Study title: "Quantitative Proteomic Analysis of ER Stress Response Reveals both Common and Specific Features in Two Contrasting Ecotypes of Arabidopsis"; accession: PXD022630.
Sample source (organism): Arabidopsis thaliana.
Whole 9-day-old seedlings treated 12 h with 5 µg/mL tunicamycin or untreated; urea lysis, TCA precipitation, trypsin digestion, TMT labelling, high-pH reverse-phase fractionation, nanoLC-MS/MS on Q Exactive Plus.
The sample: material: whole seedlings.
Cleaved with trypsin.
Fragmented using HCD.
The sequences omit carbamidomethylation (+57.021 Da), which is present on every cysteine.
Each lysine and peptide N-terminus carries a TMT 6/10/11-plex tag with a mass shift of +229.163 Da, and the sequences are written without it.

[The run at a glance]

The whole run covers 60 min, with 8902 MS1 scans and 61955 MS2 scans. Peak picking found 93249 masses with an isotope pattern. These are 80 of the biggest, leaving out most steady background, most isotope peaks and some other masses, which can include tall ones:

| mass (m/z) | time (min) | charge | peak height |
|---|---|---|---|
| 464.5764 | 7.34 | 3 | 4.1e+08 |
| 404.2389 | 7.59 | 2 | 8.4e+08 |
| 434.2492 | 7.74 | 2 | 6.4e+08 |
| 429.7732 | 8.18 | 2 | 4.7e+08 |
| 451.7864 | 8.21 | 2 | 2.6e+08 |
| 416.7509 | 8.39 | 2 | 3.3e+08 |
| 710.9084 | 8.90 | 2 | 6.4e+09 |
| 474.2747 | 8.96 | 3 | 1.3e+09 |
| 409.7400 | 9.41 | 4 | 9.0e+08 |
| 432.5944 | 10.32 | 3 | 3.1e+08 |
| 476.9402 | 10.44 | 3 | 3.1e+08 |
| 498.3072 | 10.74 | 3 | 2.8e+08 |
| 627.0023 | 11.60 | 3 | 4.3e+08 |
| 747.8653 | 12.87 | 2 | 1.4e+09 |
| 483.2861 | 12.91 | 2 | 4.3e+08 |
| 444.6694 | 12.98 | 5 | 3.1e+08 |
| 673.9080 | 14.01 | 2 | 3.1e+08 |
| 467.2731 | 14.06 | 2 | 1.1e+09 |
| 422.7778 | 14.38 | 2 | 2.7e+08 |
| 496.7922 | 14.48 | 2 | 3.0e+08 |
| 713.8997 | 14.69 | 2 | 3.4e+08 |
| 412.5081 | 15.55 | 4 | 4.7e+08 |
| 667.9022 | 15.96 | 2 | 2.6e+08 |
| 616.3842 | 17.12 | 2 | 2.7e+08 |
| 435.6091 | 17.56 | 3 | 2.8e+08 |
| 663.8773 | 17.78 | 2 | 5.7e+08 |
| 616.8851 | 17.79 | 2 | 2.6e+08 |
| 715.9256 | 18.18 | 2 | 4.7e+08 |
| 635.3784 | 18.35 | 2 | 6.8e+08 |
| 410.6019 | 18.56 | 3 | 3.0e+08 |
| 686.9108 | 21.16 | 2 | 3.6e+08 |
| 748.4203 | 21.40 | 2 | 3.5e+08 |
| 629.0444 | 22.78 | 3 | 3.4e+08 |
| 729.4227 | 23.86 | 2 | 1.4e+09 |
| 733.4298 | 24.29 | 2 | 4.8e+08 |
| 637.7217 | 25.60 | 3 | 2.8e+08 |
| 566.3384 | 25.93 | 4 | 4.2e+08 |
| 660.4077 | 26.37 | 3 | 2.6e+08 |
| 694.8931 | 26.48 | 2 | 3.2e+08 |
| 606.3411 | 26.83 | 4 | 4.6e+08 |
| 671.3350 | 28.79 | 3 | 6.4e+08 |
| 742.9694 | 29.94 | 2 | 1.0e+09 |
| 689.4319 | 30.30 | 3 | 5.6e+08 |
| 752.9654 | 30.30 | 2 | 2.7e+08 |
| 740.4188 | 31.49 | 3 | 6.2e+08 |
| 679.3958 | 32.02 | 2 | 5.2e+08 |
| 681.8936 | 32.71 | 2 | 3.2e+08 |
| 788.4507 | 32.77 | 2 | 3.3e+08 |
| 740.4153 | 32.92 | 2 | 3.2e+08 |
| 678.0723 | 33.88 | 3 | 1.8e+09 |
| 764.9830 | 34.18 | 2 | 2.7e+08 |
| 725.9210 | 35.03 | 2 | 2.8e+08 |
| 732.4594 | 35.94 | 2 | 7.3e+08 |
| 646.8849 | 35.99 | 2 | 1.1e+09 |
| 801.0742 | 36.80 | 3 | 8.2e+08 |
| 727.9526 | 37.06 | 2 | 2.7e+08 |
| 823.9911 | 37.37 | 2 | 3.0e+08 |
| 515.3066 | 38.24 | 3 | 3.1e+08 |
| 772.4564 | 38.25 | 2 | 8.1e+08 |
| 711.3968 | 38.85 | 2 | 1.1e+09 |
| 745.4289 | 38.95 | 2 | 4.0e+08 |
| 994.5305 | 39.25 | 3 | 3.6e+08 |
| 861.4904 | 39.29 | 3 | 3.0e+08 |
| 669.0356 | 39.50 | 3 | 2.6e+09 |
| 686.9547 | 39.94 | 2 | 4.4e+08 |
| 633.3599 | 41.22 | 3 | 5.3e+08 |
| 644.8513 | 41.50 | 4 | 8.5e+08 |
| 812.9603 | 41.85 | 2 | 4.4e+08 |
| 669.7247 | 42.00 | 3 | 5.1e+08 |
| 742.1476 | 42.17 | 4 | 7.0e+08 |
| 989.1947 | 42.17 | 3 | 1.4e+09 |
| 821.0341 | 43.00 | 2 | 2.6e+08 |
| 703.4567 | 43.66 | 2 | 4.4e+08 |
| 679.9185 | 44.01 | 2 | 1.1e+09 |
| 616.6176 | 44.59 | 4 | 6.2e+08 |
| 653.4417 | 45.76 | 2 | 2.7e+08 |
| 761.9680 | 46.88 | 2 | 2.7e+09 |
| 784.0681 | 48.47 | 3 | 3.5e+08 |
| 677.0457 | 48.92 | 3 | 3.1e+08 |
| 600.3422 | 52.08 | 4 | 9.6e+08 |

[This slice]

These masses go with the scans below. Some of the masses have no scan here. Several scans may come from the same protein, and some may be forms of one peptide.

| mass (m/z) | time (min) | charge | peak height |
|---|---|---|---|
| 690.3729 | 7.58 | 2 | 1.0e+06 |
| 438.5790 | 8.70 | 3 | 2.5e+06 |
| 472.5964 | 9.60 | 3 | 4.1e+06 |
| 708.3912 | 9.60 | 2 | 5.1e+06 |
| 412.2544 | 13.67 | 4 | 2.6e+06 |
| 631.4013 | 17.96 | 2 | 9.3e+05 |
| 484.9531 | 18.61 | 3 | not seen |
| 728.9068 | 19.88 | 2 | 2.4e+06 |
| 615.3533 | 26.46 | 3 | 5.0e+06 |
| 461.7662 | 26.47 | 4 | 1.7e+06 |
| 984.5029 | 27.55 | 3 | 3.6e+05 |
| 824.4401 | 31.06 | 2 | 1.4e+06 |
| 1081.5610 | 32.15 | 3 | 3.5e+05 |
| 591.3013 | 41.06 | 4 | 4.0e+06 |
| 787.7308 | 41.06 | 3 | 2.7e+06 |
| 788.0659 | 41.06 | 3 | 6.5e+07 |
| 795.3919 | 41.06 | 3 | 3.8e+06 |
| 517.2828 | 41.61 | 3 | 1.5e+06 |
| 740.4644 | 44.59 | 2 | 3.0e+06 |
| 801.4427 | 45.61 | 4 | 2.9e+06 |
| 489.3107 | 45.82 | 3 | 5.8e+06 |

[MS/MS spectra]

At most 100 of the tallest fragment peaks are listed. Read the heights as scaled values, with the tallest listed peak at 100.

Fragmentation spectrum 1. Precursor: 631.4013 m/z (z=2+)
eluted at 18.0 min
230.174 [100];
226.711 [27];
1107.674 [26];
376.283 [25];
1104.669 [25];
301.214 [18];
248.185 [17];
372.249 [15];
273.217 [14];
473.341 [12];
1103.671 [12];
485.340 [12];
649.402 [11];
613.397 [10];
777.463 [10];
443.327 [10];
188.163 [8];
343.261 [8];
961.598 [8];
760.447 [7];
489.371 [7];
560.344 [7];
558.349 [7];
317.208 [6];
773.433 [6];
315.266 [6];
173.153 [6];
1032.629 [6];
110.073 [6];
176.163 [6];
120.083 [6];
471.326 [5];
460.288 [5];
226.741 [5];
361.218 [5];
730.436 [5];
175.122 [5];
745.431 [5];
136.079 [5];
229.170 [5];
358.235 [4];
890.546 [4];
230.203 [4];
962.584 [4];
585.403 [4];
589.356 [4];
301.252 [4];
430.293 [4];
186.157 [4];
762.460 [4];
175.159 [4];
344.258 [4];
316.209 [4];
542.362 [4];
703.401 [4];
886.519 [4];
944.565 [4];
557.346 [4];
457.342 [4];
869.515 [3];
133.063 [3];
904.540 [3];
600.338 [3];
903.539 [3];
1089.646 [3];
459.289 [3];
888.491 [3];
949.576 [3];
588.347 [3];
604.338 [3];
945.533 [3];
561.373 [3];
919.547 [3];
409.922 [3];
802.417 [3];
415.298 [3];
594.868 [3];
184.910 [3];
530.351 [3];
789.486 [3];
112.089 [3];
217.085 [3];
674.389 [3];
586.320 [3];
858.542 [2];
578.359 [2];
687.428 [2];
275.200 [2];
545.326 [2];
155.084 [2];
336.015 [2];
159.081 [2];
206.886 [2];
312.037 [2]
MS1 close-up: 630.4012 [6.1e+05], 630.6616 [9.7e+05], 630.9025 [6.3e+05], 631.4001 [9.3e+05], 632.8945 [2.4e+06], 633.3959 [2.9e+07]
Ion assignments:
- 376.283: y1 +K
- 489.371: y2 +L
- 649.402: y3 +C
- 777.463: y4 +Q
- 890.546: y5 +I
- 961.598: y6 +A
- 301.214: b1 +A
- 372.249: b2 +A
- 485.340: b3 +I
- 613.397: b4 +Q
- 773.433: b5 +C
- 886.519: b6 +L
- 760.447: y4-NH3
- 944.565: y6-NH3
- 273.217: a1
- 344.258: a2
- 457.342: a3
- 585.403: a4
- 745.431: a5
- 230.174: intact tag
Peptide: AAIQCLK
ID confidence: secure, 99%
Source protein: Vacuolar protein sorting-associated protein 32 homolog 2 (VPS32.2, Q9SZE4) (or a close relative)

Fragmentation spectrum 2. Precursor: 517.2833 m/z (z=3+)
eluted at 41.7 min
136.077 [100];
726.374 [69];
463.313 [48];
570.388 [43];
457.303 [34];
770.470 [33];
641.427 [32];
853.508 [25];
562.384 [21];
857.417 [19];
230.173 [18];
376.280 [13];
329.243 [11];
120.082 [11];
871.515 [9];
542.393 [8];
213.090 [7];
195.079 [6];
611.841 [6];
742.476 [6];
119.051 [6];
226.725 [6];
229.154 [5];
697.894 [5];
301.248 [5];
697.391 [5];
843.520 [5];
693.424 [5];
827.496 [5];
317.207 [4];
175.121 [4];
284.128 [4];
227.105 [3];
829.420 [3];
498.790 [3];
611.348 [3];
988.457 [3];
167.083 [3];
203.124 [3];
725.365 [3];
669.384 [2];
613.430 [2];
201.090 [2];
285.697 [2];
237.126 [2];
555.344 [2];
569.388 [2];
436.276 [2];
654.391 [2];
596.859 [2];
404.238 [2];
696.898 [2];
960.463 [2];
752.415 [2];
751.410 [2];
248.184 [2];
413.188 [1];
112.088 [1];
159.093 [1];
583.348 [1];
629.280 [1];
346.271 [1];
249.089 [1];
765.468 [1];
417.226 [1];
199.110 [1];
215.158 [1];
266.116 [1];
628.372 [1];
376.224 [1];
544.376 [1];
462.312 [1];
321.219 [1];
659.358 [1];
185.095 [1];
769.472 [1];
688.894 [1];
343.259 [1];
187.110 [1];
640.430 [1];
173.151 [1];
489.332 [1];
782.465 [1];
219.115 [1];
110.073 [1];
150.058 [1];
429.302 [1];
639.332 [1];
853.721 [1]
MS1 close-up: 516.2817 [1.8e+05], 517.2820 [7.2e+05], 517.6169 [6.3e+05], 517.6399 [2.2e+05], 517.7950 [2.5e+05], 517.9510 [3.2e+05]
Ion assignments:
- 376.280: y1 +K
- 463.313: y2 +S
- 562.384: y3 +V
- 693.424: y4 +M
- 317.207: b1 +S
- 611.348: b3 +FF
- 726.374: b4 +D
- 857.417: b5 +M
- 988.457: b6 +M
- 544.376: y3-H2O
- 583.348: a3
- 829.420: a5
- 960.463: a6
- 120.082: Imm-F
- 230.173: intact tag
Peptide: SFFDMMVSK
ID confidence: probable, 95%
Source protein: Pentatricopeptide repeat-containing protein At3g49240, mitochondrial (EMB1796, Q9M3A8)

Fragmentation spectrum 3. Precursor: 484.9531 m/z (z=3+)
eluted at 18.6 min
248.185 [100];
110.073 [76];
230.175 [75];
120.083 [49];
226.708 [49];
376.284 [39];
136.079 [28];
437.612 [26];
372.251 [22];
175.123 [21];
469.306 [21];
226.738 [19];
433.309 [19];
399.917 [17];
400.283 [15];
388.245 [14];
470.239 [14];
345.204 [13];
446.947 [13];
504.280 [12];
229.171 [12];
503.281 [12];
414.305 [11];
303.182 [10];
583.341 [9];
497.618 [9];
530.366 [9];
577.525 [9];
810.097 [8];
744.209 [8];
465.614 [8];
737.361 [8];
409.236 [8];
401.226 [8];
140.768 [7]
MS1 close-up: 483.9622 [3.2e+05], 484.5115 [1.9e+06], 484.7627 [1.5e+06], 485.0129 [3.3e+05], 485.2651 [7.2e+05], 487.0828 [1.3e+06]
Ion assignments: none
Peptide: no reliable match

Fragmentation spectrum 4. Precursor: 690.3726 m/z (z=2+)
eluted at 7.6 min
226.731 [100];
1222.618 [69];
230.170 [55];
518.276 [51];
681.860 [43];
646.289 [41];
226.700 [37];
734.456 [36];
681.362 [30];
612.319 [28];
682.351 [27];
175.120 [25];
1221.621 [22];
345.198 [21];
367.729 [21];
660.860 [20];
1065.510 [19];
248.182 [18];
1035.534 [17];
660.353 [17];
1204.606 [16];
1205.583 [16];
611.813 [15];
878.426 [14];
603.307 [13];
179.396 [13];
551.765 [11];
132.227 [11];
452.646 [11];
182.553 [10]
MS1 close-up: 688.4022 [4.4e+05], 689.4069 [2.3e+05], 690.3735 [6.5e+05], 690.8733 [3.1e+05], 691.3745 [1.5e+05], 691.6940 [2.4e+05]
Ion assignments: none
Peptide: no peptide assigned

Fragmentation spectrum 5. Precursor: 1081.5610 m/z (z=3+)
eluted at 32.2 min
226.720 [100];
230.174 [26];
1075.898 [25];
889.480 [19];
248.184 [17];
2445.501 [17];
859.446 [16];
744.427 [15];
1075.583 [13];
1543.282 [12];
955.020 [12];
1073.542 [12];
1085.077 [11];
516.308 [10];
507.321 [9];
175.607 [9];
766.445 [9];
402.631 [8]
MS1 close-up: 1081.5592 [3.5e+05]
Ion assignments:
- 507.321: y2 +MK
- 1085.077: y14^2
- 516.308: b3 +ATN
- 744.427: b5 +ID
- 859.446: b6 +D
- 1073.542: b8 +VD
- 766.445: b10^2 +KT
- 889.480: b12^2 +MD
- 1075.583: p-NH3^3
- 230.174: intact tag
Peptide: ATNIDDVDKTMDEINEQTENMK at M+1
ID confidence: probable, 85%
Source protein: Vacuolar protein sorting-associated protein 32 homolog 2 (VPS32.2, Q9SZE4) (or a close relative)

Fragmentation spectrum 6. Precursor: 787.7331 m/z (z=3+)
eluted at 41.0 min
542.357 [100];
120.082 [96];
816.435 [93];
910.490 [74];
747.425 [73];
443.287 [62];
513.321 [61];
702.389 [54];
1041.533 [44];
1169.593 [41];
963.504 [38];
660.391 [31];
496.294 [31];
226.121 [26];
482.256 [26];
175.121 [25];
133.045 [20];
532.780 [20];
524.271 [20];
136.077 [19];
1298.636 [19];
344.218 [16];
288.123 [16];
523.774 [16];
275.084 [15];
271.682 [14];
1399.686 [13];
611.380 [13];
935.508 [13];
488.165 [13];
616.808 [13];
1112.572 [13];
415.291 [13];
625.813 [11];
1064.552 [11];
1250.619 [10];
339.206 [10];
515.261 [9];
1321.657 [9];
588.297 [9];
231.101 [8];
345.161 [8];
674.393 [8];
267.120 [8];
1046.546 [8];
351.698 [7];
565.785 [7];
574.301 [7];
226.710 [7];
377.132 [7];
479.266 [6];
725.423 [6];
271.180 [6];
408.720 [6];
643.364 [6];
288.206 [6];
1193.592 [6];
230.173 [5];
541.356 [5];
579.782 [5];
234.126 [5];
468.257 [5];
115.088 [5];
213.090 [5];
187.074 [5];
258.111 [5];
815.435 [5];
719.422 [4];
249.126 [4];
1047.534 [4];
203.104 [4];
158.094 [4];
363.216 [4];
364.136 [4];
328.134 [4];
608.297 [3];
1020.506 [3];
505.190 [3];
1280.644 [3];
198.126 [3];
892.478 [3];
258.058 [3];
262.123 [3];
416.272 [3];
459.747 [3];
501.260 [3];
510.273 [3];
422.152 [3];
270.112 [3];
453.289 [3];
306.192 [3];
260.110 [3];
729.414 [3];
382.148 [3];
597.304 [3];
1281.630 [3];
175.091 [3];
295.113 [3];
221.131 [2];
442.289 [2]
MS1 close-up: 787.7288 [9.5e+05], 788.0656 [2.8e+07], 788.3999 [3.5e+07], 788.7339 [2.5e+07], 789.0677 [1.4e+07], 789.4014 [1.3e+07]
Ion assignments: none
Peptide: not identified

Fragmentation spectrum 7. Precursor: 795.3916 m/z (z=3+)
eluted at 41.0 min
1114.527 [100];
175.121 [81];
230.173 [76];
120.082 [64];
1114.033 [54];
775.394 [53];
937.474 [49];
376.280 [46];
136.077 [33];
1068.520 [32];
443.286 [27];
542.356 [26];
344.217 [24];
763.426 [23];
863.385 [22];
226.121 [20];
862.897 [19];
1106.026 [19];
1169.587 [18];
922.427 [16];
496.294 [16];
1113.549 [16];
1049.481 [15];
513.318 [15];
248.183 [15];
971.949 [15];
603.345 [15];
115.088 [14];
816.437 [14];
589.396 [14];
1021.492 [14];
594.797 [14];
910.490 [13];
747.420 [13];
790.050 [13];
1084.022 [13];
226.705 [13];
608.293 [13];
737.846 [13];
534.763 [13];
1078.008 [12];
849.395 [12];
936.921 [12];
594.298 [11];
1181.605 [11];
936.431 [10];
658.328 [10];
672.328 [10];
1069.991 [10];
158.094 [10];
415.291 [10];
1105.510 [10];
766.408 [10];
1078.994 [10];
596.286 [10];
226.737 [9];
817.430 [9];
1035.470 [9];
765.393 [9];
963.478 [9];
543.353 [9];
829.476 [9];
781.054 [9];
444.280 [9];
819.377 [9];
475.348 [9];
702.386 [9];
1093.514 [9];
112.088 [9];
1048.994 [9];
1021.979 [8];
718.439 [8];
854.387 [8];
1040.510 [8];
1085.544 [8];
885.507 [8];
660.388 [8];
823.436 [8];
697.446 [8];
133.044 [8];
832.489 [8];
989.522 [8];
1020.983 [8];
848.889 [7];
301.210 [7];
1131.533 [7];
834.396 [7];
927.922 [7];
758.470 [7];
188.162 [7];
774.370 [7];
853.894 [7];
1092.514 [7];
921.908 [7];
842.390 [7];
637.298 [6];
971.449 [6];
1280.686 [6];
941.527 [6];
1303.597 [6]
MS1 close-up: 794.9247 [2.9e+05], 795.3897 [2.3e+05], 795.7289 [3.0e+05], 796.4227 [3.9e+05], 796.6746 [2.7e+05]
Ion assignments:
- 175.121: y1 +R
- 513.318: y4 +PQI
- 660.388: y5 +F
- 747.420: y6 +S
- 910.490: y7 +Y
- 1169.587: y10 +GAM
- 921.908: y15^2
- 971.449: y16^2 +V
- 1020.983: y17^2 +V
- 344.217: b1 +N
- 443.286: b2 +V
- 542.356: b3 +V
- 702.386: b4 +C
- 816.437: b5 +N
- 158.094: y1-NH3
- 496.294: y4-NH3
- 1303.597: y11-NH3
- 415.291: a2
- 112.088: Imm-R-NH3
- 120.082: Imm-F
- 133.044: Imm-C(cam)
- 136.077: Imm-Y
- 230.173: intact tag
- 543.353: b3 M+1
- 817.430: b5 M+1
- 971.949: y16^2 M+1
- 1021.492: y17^2 M+1
- 1021.979: y17^2 M+2
Peptide: NVVCNFTEGAMYSFPQIR and a sodium ion in place of a proton (+21.982 Da), position not fixed by the fragments
ID confidence: probable, 90%
Source protein: Glutamate--glyoxylate aminotransferase 1 (GGAT1, Q9LR30)

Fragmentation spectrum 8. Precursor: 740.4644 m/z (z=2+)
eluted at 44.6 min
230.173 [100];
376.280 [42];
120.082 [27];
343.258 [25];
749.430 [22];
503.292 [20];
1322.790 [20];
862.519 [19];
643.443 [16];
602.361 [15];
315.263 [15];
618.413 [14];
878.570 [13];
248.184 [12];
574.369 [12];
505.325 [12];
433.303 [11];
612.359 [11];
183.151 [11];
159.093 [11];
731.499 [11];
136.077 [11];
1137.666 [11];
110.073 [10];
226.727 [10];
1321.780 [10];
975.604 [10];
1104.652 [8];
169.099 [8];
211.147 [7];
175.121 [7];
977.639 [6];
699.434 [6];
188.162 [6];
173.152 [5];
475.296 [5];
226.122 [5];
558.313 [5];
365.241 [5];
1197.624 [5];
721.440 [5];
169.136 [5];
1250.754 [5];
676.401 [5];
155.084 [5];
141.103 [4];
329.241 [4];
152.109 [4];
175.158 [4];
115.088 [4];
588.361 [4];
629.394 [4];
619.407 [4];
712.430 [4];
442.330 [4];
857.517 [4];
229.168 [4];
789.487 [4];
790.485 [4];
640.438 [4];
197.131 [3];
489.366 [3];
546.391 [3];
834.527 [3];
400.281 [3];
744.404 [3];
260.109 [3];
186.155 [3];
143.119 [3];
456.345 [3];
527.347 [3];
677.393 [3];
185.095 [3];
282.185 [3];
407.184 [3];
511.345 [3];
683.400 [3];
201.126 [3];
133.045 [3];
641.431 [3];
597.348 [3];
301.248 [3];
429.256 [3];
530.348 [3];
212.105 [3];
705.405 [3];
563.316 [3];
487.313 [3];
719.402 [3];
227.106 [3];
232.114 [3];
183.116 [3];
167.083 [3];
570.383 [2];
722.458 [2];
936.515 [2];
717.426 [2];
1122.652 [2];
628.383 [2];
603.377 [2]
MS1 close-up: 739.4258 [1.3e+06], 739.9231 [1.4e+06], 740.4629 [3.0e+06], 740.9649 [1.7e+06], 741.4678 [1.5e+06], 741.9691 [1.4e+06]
Ion assignments:
- 376.280: y1 +K
- 505.325: y2 +E
- 618.413: y3 +L
- 731.499: y4 +L
- 878.570: y5 +F
- 977.639: y6 +V
- 1137.666: y7 +C
- 343.258: b1 +L
- 503.292: b2 +C
- 602.361: b3 +V
- 749.430: b4 +F
- 862.519: b5 +L
- 975.604: b6 +L
- 1104.652: b7 +E
- 487.313: y2-H2O
- 315.263: a1
- 475.296: a2
- 574.369: a3
- 721.440: a4
- 834.527: a5
- 407.184: internal CVF
- 120.082: Imm-F
- 133.045: Imm-C(cam)
- 230.173: intact tag
- 619.407: y3 M+1
Peptide: LCVFLLEK
ID confidence: secure, 99%
Source protein: CRAL-TRIO domain-containing protein (Q9FML7)

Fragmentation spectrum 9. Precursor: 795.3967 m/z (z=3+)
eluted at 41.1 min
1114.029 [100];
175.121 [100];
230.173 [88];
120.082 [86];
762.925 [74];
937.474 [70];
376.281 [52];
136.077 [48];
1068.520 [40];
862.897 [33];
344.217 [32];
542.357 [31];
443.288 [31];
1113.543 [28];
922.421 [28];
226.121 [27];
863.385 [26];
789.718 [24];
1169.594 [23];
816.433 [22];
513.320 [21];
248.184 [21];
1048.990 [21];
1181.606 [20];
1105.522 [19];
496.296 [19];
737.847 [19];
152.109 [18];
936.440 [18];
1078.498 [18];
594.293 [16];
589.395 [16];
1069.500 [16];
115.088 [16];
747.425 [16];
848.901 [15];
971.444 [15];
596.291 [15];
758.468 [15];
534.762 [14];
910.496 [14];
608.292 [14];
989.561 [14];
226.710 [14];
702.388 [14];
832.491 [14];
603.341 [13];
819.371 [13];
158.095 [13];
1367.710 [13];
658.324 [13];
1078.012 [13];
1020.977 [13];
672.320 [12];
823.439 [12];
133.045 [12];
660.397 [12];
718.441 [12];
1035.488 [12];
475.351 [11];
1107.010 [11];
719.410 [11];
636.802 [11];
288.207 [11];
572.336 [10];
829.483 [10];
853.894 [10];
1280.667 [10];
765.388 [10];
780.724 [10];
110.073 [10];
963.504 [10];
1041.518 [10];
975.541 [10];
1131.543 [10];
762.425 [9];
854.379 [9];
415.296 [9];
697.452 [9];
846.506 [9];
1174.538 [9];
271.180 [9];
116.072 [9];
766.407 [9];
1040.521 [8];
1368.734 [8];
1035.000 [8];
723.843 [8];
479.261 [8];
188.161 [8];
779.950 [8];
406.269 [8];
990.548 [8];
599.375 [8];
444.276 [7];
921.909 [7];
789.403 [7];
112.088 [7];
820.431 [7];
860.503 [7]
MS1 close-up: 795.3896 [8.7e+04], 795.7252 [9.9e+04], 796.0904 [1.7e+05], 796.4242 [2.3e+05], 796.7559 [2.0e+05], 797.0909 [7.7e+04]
Same precursor as scan 7 and at about the same time. Shared peaks include that scan's y4, y5, y6, y7, y10, y15^2, y16^2 and y17^2.
Ion assignments:
- 175.121: y1 +R
- 288.207: y2 +I
- 513.320: y4 +PQ
- 660.397: y5 +F
- 747.425: y6 +S
- 910.496: y7 +Y
- 1169.594: y10 +GAM
- 921.909: y15^2
- 971.444: y16^2 +V
- 1020.977: y17^2 +V
- 344.217: b1 +N
- 443.288: b2 +V
- 542.357: b3 +V
- 702.388: b4 +C
- 816.433: b5 +N
- 963.504: b6 +F
- 158.095: y1-NH3
- 271.180: y2-NH3
- 496.296: y4-NH3
- 415.296: a2
- 789.718: p-NH3^3
- 112.088: Imm-R-NH3
- 120.082: Imm-F
- 133.045: Imm-C(cam)
- 136.077: Imm-Y
- 230.173: intact tag
Peptide: NVVCNFTEGAMYSFPQIR, carrying a sodium ion in place of a proton (+21.982 Da) at an undetermined site
ID confidence: probable, 90%
Source protein: Glutamate--glyoxylate aminotransferase 1 (GGAT1, Q9LR30)

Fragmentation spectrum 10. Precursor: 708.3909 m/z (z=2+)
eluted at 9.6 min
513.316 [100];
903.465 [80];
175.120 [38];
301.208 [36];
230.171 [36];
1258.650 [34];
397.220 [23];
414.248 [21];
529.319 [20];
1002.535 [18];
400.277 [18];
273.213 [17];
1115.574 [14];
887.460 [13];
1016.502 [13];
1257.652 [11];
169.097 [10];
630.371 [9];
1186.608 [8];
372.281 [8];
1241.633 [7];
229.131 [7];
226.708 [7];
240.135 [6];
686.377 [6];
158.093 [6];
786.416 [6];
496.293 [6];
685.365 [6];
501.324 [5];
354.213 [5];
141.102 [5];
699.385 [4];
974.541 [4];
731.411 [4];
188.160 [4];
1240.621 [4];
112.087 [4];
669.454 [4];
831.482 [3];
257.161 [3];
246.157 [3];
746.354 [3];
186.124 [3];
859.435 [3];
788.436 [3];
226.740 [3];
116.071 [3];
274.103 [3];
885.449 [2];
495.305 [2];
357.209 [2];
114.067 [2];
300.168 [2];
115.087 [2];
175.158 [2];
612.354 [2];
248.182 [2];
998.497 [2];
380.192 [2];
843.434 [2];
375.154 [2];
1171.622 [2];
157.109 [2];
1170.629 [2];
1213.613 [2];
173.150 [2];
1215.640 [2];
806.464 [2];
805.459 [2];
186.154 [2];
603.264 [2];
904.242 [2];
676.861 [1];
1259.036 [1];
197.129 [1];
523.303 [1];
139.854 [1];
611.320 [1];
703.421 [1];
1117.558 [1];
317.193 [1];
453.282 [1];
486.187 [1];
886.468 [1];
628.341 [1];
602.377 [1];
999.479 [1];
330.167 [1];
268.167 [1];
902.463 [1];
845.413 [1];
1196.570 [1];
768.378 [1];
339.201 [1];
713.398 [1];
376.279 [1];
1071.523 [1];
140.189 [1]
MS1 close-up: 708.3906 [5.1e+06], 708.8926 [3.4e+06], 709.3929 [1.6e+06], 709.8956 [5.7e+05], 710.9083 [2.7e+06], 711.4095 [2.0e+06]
Ion assignments:
- 175.120: y1 +R
- 246.157: y2 +A
- 317.193: y3 +A
- 414.248: y4 +P
- 513.316: y5 +V
- 628.341: y6 +D
- 685.365: y7 +G
- 786.416: y8 +T
- 887.460: y9 +T
- 1016.502: y10 +E
- 1115.574: y11 +V
- 301.208: b1 +A
- 400.277: b2 +V
- 529.319: b3 +E
- 630.371: b4 +T
- 731.411: b5 +T
- 788.436: b6 +G
- 903.465: b7 +D
- 1002.535: b8 +V
- 1170.629: b10 +PA
- 157.109: y1-H2O
- 158.093: y1-NH3
- 229.131: y2-NH3
- 300.168: y3-NH3
- 397.220: y4-NH3
- 496.293: y5-NH3
- 611.320: y6-NH3
- 998.497: y10-H2O
- 999.479: y10-NH3
- 612.354: b4-H2O
- 713.398: b5-H2O
- 885.449: b7-H2O
- 273.213: a1
- 372.281: a2
- 501.324: a3
- 602.377: a4
- 703.421: a5
- 974.541: a8
- 699.385: p-H2O^2
- 141.102: internal PA-CO
- 169.097: internal PA
- 197.129: internal VP
- 240.135: internal PAA
- 268.167: internal VPA
- 274.103: internal TGD
- 330.167: internal VET
- 339.201: internal VPAA
- 375.154: internal TTGD
- 112.087: Imm-R-NH3
- 230.171: intact tag
- 1171.622: b10 M+1
Peptide: AVETTGDVPAAR
ID confidence: probable, 90%
Source protein: Thiohydroximate-O-sulfate sulfur/sulfate-lyase (nitrile-forming) NSP5 (NSP5, Q93XW5)

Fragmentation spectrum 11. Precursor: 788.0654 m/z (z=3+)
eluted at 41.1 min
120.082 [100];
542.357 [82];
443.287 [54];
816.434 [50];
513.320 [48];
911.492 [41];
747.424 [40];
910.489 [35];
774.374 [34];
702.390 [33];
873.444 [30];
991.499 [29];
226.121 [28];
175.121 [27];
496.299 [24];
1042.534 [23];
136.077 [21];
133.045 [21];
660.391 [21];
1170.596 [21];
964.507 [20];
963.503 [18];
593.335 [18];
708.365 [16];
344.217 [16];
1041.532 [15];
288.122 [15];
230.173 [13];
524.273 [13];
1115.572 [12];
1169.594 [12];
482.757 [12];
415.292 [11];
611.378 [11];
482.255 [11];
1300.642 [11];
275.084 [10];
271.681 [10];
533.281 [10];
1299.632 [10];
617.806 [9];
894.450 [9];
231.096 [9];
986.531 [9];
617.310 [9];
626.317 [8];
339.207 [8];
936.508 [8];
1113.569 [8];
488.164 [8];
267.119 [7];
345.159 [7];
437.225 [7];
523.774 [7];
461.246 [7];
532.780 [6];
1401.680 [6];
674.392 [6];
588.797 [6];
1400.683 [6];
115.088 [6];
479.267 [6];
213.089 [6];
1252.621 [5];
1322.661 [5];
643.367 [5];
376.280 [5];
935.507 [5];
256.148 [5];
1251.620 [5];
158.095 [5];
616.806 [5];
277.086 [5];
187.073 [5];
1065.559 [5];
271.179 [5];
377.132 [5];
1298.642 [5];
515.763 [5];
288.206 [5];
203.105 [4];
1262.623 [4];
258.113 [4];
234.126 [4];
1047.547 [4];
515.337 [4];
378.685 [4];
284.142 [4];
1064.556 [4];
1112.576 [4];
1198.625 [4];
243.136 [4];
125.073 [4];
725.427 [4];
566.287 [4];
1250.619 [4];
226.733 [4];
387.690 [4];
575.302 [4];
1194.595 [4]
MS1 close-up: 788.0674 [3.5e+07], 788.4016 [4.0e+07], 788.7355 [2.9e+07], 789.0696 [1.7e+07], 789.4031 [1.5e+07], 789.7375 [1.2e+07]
Against scan 7, the neutral mass is about 21.98 Da lighter. The peaks in common include that scan's b4, b5, y1, y4, y5, y6, y7 and y10.
Ion assignments:
- 175.121: y1 +R
- 288.206: y2 +I
- 513.320: y4 +PQ
- 660.391: y5 +F
- 747.424: y6 +S
- 910.489: y7 +Y
- 1041.532: y8 +M
- 1112.576: y9 +A
- 1169.594: y10 +G
- 1298.642: y11 +E
- 344.217: b1 +N
- 443.287: b2 +V
- 542.357: b3 +V
- 702.390: b4 +C
- 816.434: b5 +N
- 963.503: b6 +F
- 1064.556: b7 +T
- 1250.619: b9 +EG
- 158.095: y1-NH3
- 271.179: y2-NH3
- 496.299: y4-NH3
- 643.367: y5-NH3
- 415.292: a2
- 674.392: a4
- 935.507: a6
- 187.073: internal EG
- 203.105: internal TE-CO
- 213.089: internal TE-H2O
- 226.121: internal PQ
- 231.096: internal TE
- 258.113: internal EGA
- 275.084: internal CN
- 288.122: internal TEG
- 339.207: internal PQI
- 120.082: Imm-F
- 133.045: Imm-C(cam)
- 136.077: Imm-Y
- 230.173: intact tag
- 911.492: y7 M+1
- 964.507: b6 M+1
- 1065.559: b7 M+1
- 1251.620: b9 M+1
- 1252.621: b9 M+2
Peptide: NVVCNFTEGAMYSFPQIR
ID confidence: secure, 99%
Source protein: Glutamate--glyoxylate aminotransferase 1 (GGAT1, Q9LR30)

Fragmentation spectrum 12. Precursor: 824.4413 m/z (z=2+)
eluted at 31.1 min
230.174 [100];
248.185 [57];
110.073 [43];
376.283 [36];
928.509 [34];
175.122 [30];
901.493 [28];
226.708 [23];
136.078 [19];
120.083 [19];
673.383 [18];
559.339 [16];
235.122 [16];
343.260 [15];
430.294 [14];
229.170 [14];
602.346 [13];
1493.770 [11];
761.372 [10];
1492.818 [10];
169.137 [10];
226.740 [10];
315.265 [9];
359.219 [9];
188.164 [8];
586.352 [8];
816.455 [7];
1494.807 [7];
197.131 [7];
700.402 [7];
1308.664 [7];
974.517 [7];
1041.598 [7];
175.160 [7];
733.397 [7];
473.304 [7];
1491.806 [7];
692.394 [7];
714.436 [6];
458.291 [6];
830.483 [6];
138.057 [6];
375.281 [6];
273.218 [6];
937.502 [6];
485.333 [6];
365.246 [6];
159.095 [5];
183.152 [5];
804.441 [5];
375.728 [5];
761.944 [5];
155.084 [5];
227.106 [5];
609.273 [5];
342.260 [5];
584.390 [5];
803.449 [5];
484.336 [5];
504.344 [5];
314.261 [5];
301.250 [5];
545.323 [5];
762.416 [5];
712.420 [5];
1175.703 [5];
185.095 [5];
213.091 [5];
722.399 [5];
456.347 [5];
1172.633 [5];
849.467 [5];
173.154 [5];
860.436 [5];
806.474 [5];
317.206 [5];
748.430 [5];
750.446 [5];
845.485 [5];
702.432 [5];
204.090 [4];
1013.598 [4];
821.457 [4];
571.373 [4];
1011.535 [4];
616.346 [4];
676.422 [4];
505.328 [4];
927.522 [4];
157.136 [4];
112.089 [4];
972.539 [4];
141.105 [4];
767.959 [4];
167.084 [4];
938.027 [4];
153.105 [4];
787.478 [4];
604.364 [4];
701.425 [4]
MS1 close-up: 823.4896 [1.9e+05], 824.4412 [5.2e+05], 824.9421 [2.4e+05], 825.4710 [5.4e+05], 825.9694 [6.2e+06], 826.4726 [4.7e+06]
Ion assignments: none
Peptide: unassigned

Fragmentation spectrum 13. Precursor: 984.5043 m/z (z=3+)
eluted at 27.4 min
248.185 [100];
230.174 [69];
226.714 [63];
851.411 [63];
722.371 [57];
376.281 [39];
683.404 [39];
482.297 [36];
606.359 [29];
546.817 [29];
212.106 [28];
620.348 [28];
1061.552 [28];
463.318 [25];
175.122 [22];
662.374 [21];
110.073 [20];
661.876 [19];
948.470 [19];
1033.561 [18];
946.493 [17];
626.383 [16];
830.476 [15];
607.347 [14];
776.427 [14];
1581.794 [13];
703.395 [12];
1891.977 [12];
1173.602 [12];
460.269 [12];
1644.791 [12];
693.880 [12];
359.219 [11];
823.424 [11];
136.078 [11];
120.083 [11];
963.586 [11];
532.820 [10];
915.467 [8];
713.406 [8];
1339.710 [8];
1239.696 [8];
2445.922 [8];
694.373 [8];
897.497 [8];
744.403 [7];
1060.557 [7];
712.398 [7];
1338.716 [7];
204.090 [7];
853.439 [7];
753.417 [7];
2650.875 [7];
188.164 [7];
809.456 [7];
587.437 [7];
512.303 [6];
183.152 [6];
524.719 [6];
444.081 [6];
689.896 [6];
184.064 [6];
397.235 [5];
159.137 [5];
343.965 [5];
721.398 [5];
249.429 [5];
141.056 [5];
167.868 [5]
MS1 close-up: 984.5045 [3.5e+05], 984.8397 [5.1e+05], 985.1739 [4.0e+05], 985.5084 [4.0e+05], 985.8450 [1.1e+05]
Ion assignments:
- 376.281: y1 +K
- 463.318: y2 +S
- 626.383: y3 +Y
- 683.404: y4 +G
- 830.476: y5 +F
- 1173.602: y8 +DNN
- 587.437: b1 +K
- 963.586: b4 +FND
- 482.297: b4^2
- 546.817: b5^2 +E
- 1239.696: b6 +F
- 620.348: b6^2
- 693.880: b7^2 +M(ox)
- 744.403: b8^2 +T
- 120.083: Imm-F
- 136.078: Imm-Y
- 230.174: intact tag
- 694.373: b7^2 M+1
Peptide: KFNDEFM(ox)TQYDNNFGYSK
ID confidence: secure, 99%
Source protein: Glutamate--glyoxylate aminotransferase 1 (GGAT1, Q9LR30)

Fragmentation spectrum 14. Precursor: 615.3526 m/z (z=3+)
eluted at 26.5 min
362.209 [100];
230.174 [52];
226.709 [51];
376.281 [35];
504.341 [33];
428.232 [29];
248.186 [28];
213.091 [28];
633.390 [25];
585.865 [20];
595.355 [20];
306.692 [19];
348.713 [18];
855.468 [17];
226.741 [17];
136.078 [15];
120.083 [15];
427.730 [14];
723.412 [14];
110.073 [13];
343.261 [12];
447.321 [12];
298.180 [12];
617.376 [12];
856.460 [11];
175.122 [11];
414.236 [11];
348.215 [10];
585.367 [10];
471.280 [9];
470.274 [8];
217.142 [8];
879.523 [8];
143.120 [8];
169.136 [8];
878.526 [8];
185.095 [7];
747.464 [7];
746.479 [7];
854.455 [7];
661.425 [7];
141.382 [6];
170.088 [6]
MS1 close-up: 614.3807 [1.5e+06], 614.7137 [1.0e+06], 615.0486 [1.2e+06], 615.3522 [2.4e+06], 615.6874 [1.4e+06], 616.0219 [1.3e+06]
Ion assignments:
- 376.281: y1 +K
- 447.321: y2 +A
- 504.341: y3 +G
- 633.390: y4 +E
- 746.479: y5 +L
- 343.261: b1 +I
- 595.355: b3 +HD
- 298.180: b3^2
- 723.412: b4 +Q
- 362.209: b4^2
- 854.455: b5 +M
- 427.730: b5^2
- 110.073: Imm-H
- 230.174: intact tag
Peptide: IHDQMIMLEGAK
ID confidence: secure, 99%
Source protein: Vacuolar protein sorting-associated protein 32 homolog 2 (VPS32.2, Q9SZE4) (or a close relative)

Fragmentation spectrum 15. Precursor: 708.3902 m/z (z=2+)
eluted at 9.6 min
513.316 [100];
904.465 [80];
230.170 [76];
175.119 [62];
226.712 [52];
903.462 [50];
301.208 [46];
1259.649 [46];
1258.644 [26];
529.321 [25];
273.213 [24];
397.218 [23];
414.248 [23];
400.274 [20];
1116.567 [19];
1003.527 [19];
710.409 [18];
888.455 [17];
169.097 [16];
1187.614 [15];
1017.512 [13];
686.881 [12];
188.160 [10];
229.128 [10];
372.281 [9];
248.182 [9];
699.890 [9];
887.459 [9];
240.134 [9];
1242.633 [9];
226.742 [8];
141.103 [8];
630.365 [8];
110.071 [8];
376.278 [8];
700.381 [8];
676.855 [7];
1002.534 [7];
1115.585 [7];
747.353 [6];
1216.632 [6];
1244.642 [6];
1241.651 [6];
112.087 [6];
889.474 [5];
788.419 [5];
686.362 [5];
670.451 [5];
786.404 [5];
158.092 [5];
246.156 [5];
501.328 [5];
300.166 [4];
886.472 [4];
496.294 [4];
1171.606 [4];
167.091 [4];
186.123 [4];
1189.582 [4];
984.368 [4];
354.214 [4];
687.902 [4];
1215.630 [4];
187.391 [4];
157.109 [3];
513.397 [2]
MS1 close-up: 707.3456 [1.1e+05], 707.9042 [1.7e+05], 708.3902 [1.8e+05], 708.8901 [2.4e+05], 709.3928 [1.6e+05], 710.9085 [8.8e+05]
The same precursor as scan 10 and at about the same time. The peaks in common include that scan's b8, y1, y2, y4, y5, y8, y9 and y11.
Ion assignments:
- 175.119: y1 +R
- 246.156: y2 +A
- 414.248: y4 +PA
- 513.316: y5 +V
- 786.404: y8 +TGD
- 887.459: y9 +T
- 1115.585: y11 +VE
- 301.208: b1 +A
- 400.274: b2 +V
- 529.321: b3 +E
- 630.365: b4 +T
- 903.462: b7 +TGD
- 1002.534: b8 +V
- 1241.651: b11 +PAA
- 157.109: y1-H2O
- 158.092: y1-NH3
- 229.128: y2-NH3
- 300.166: y3-NH3
- 397.218: y4-NH3
- 496.294: y5-NH3
- 273.213: a1
- 372.281: a2
- 501.328: a3
- 141.103: internal PA-CO
- 169.097: internal PA
- 240.134: internal PAA
- 112.087: Imm-R-NH3
- 230.170: intact tag
- 1242.633: b11 M+1
Peptide: AVETTGDVPAAR
ID confidence: probable, 90%
Source protein: Thiohydroximate-O-sulfate sulfur/sulfate-lyase (nitrile-forming) NSP5 (NSP5, Q93XW5)

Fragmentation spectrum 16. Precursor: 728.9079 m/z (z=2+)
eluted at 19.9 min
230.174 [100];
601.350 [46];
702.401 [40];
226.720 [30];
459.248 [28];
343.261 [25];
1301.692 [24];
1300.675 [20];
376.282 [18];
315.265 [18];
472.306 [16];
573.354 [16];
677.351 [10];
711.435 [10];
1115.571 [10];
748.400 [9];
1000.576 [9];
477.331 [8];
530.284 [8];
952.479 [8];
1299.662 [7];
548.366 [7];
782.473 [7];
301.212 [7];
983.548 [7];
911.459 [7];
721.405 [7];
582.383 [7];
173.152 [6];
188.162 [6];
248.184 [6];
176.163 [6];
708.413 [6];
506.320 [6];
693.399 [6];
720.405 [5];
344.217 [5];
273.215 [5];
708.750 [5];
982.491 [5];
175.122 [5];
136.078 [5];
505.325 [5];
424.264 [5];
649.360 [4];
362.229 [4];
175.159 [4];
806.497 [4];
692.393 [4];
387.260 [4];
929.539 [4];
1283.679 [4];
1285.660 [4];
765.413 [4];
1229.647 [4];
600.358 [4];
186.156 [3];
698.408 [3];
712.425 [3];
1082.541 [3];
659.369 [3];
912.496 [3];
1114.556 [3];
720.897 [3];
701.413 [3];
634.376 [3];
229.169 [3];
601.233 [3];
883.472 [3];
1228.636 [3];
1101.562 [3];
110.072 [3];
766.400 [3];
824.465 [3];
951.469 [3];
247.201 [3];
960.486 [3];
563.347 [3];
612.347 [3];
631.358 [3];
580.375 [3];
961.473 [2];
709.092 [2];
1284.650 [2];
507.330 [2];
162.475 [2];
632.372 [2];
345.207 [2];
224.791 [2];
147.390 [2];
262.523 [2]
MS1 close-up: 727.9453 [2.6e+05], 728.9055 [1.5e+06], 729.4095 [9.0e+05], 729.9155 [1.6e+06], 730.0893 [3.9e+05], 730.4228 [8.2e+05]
Ion assignments:
- 376.282: y1 +K
- 505.325: y2 +E
- 634.376: y3 +E
- 765.413: y4 +M
- 951.469: y6 +GE
- 1114.556: y7 +Y
- 343.261: b1 +L
- 506.320: b2 +Y
- 563.347: b3 +G
- 692.393: b4 +E
- 952.479: b6 +ME
- 315.265: a1
- 136.078: Imm-Y
- 230.174: intact tag
- 507.330: b2 M+1
Peptide: LYGEMEEK
ID confidence: secure, 99%
Source protein: Pentatricopeptide repeat-containing protein At3g49240, mitochondrial (EMB1796, Q9M3A8)

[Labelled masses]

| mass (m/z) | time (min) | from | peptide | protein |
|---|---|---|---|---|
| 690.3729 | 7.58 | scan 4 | unknown | - |
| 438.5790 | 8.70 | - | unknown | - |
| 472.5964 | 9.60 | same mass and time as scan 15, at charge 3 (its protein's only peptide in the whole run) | AVETTGDVPAAR | NSP5 (rests on one peptide) |
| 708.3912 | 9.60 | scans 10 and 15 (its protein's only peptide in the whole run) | AVETTGDVPAAR | NSP5 (rests on one peptide) |
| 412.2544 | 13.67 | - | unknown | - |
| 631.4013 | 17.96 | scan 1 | AAIQCLK | VPS32.2 (or a close relative) |
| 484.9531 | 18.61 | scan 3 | unknown | - |
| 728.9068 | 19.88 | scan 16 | LYGEMEEK | EMB1796 |
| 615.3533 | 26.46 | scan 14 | IHDQMIMLEGAK | VPS32.2 (or a close relative) |
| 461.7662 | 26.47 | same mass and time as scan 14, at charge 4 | IHDQMIMLEGAK | VPS32.2 (or a close relative) |
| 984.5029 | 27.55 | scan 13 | KFNDEFM(ox)TQYDNNFGYSK | GGAT1 |
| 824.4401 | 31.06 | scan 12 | unknown | - |
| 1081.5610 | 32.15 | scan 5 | ATNIDDVDKTMDEINEQTENMK at M+1 | VPS32.2 (or a close relative) |
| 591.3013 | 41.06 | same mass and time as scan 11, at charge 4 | NVVCNFTEGAMYSFPQIR | GGAT1 |
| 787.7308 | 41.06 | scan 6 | unknown | - |
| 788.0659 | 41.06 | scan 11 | NVVCNFTEGAMYSFPQIR | GGAT1 |
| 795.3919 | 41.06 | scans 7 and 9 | NVVCNFTEGAMYSFPQIR plus a sodium ion in place of a proton (+21.982 Da), site not determined | GGAT1 |
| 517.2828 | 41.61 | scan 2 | SFFDMMVSK | EMB1796 |
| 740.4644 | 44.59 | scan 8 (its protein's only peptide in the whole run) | LCVFLLEK | CRAL-TRIO domain-containing protein (Q9FML7) (rests on one peptide) |
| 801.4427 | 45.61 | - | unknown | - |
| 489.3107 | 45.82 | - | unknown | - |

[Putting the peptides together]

- Scans 1, 5 and 14: 3 peptides of Vacuolar protein sorting-associated protein 32 homolog 2 (VPS32.2, Q9SZE4). These scans cover residues 58-64, 83-94 and 116-137 of its 219 residues. Each could also come from a close relative.
- Scans 2 and 16: 2 peptides of Pentatricopeptide repeat-containing protein At3g49240, mitochondrial (EMB1796, Q9M3A8). These scans cover residues 407-414 and 476-484 of its 629 residues.
- Scans 7, 9, 11 and 13: 2 peptides of Glutamate--glyoxylate aminotransferase 1 (GGAT1, Q9LR30). These scans cover residues 379-396 and 463-480 of its 481 residues.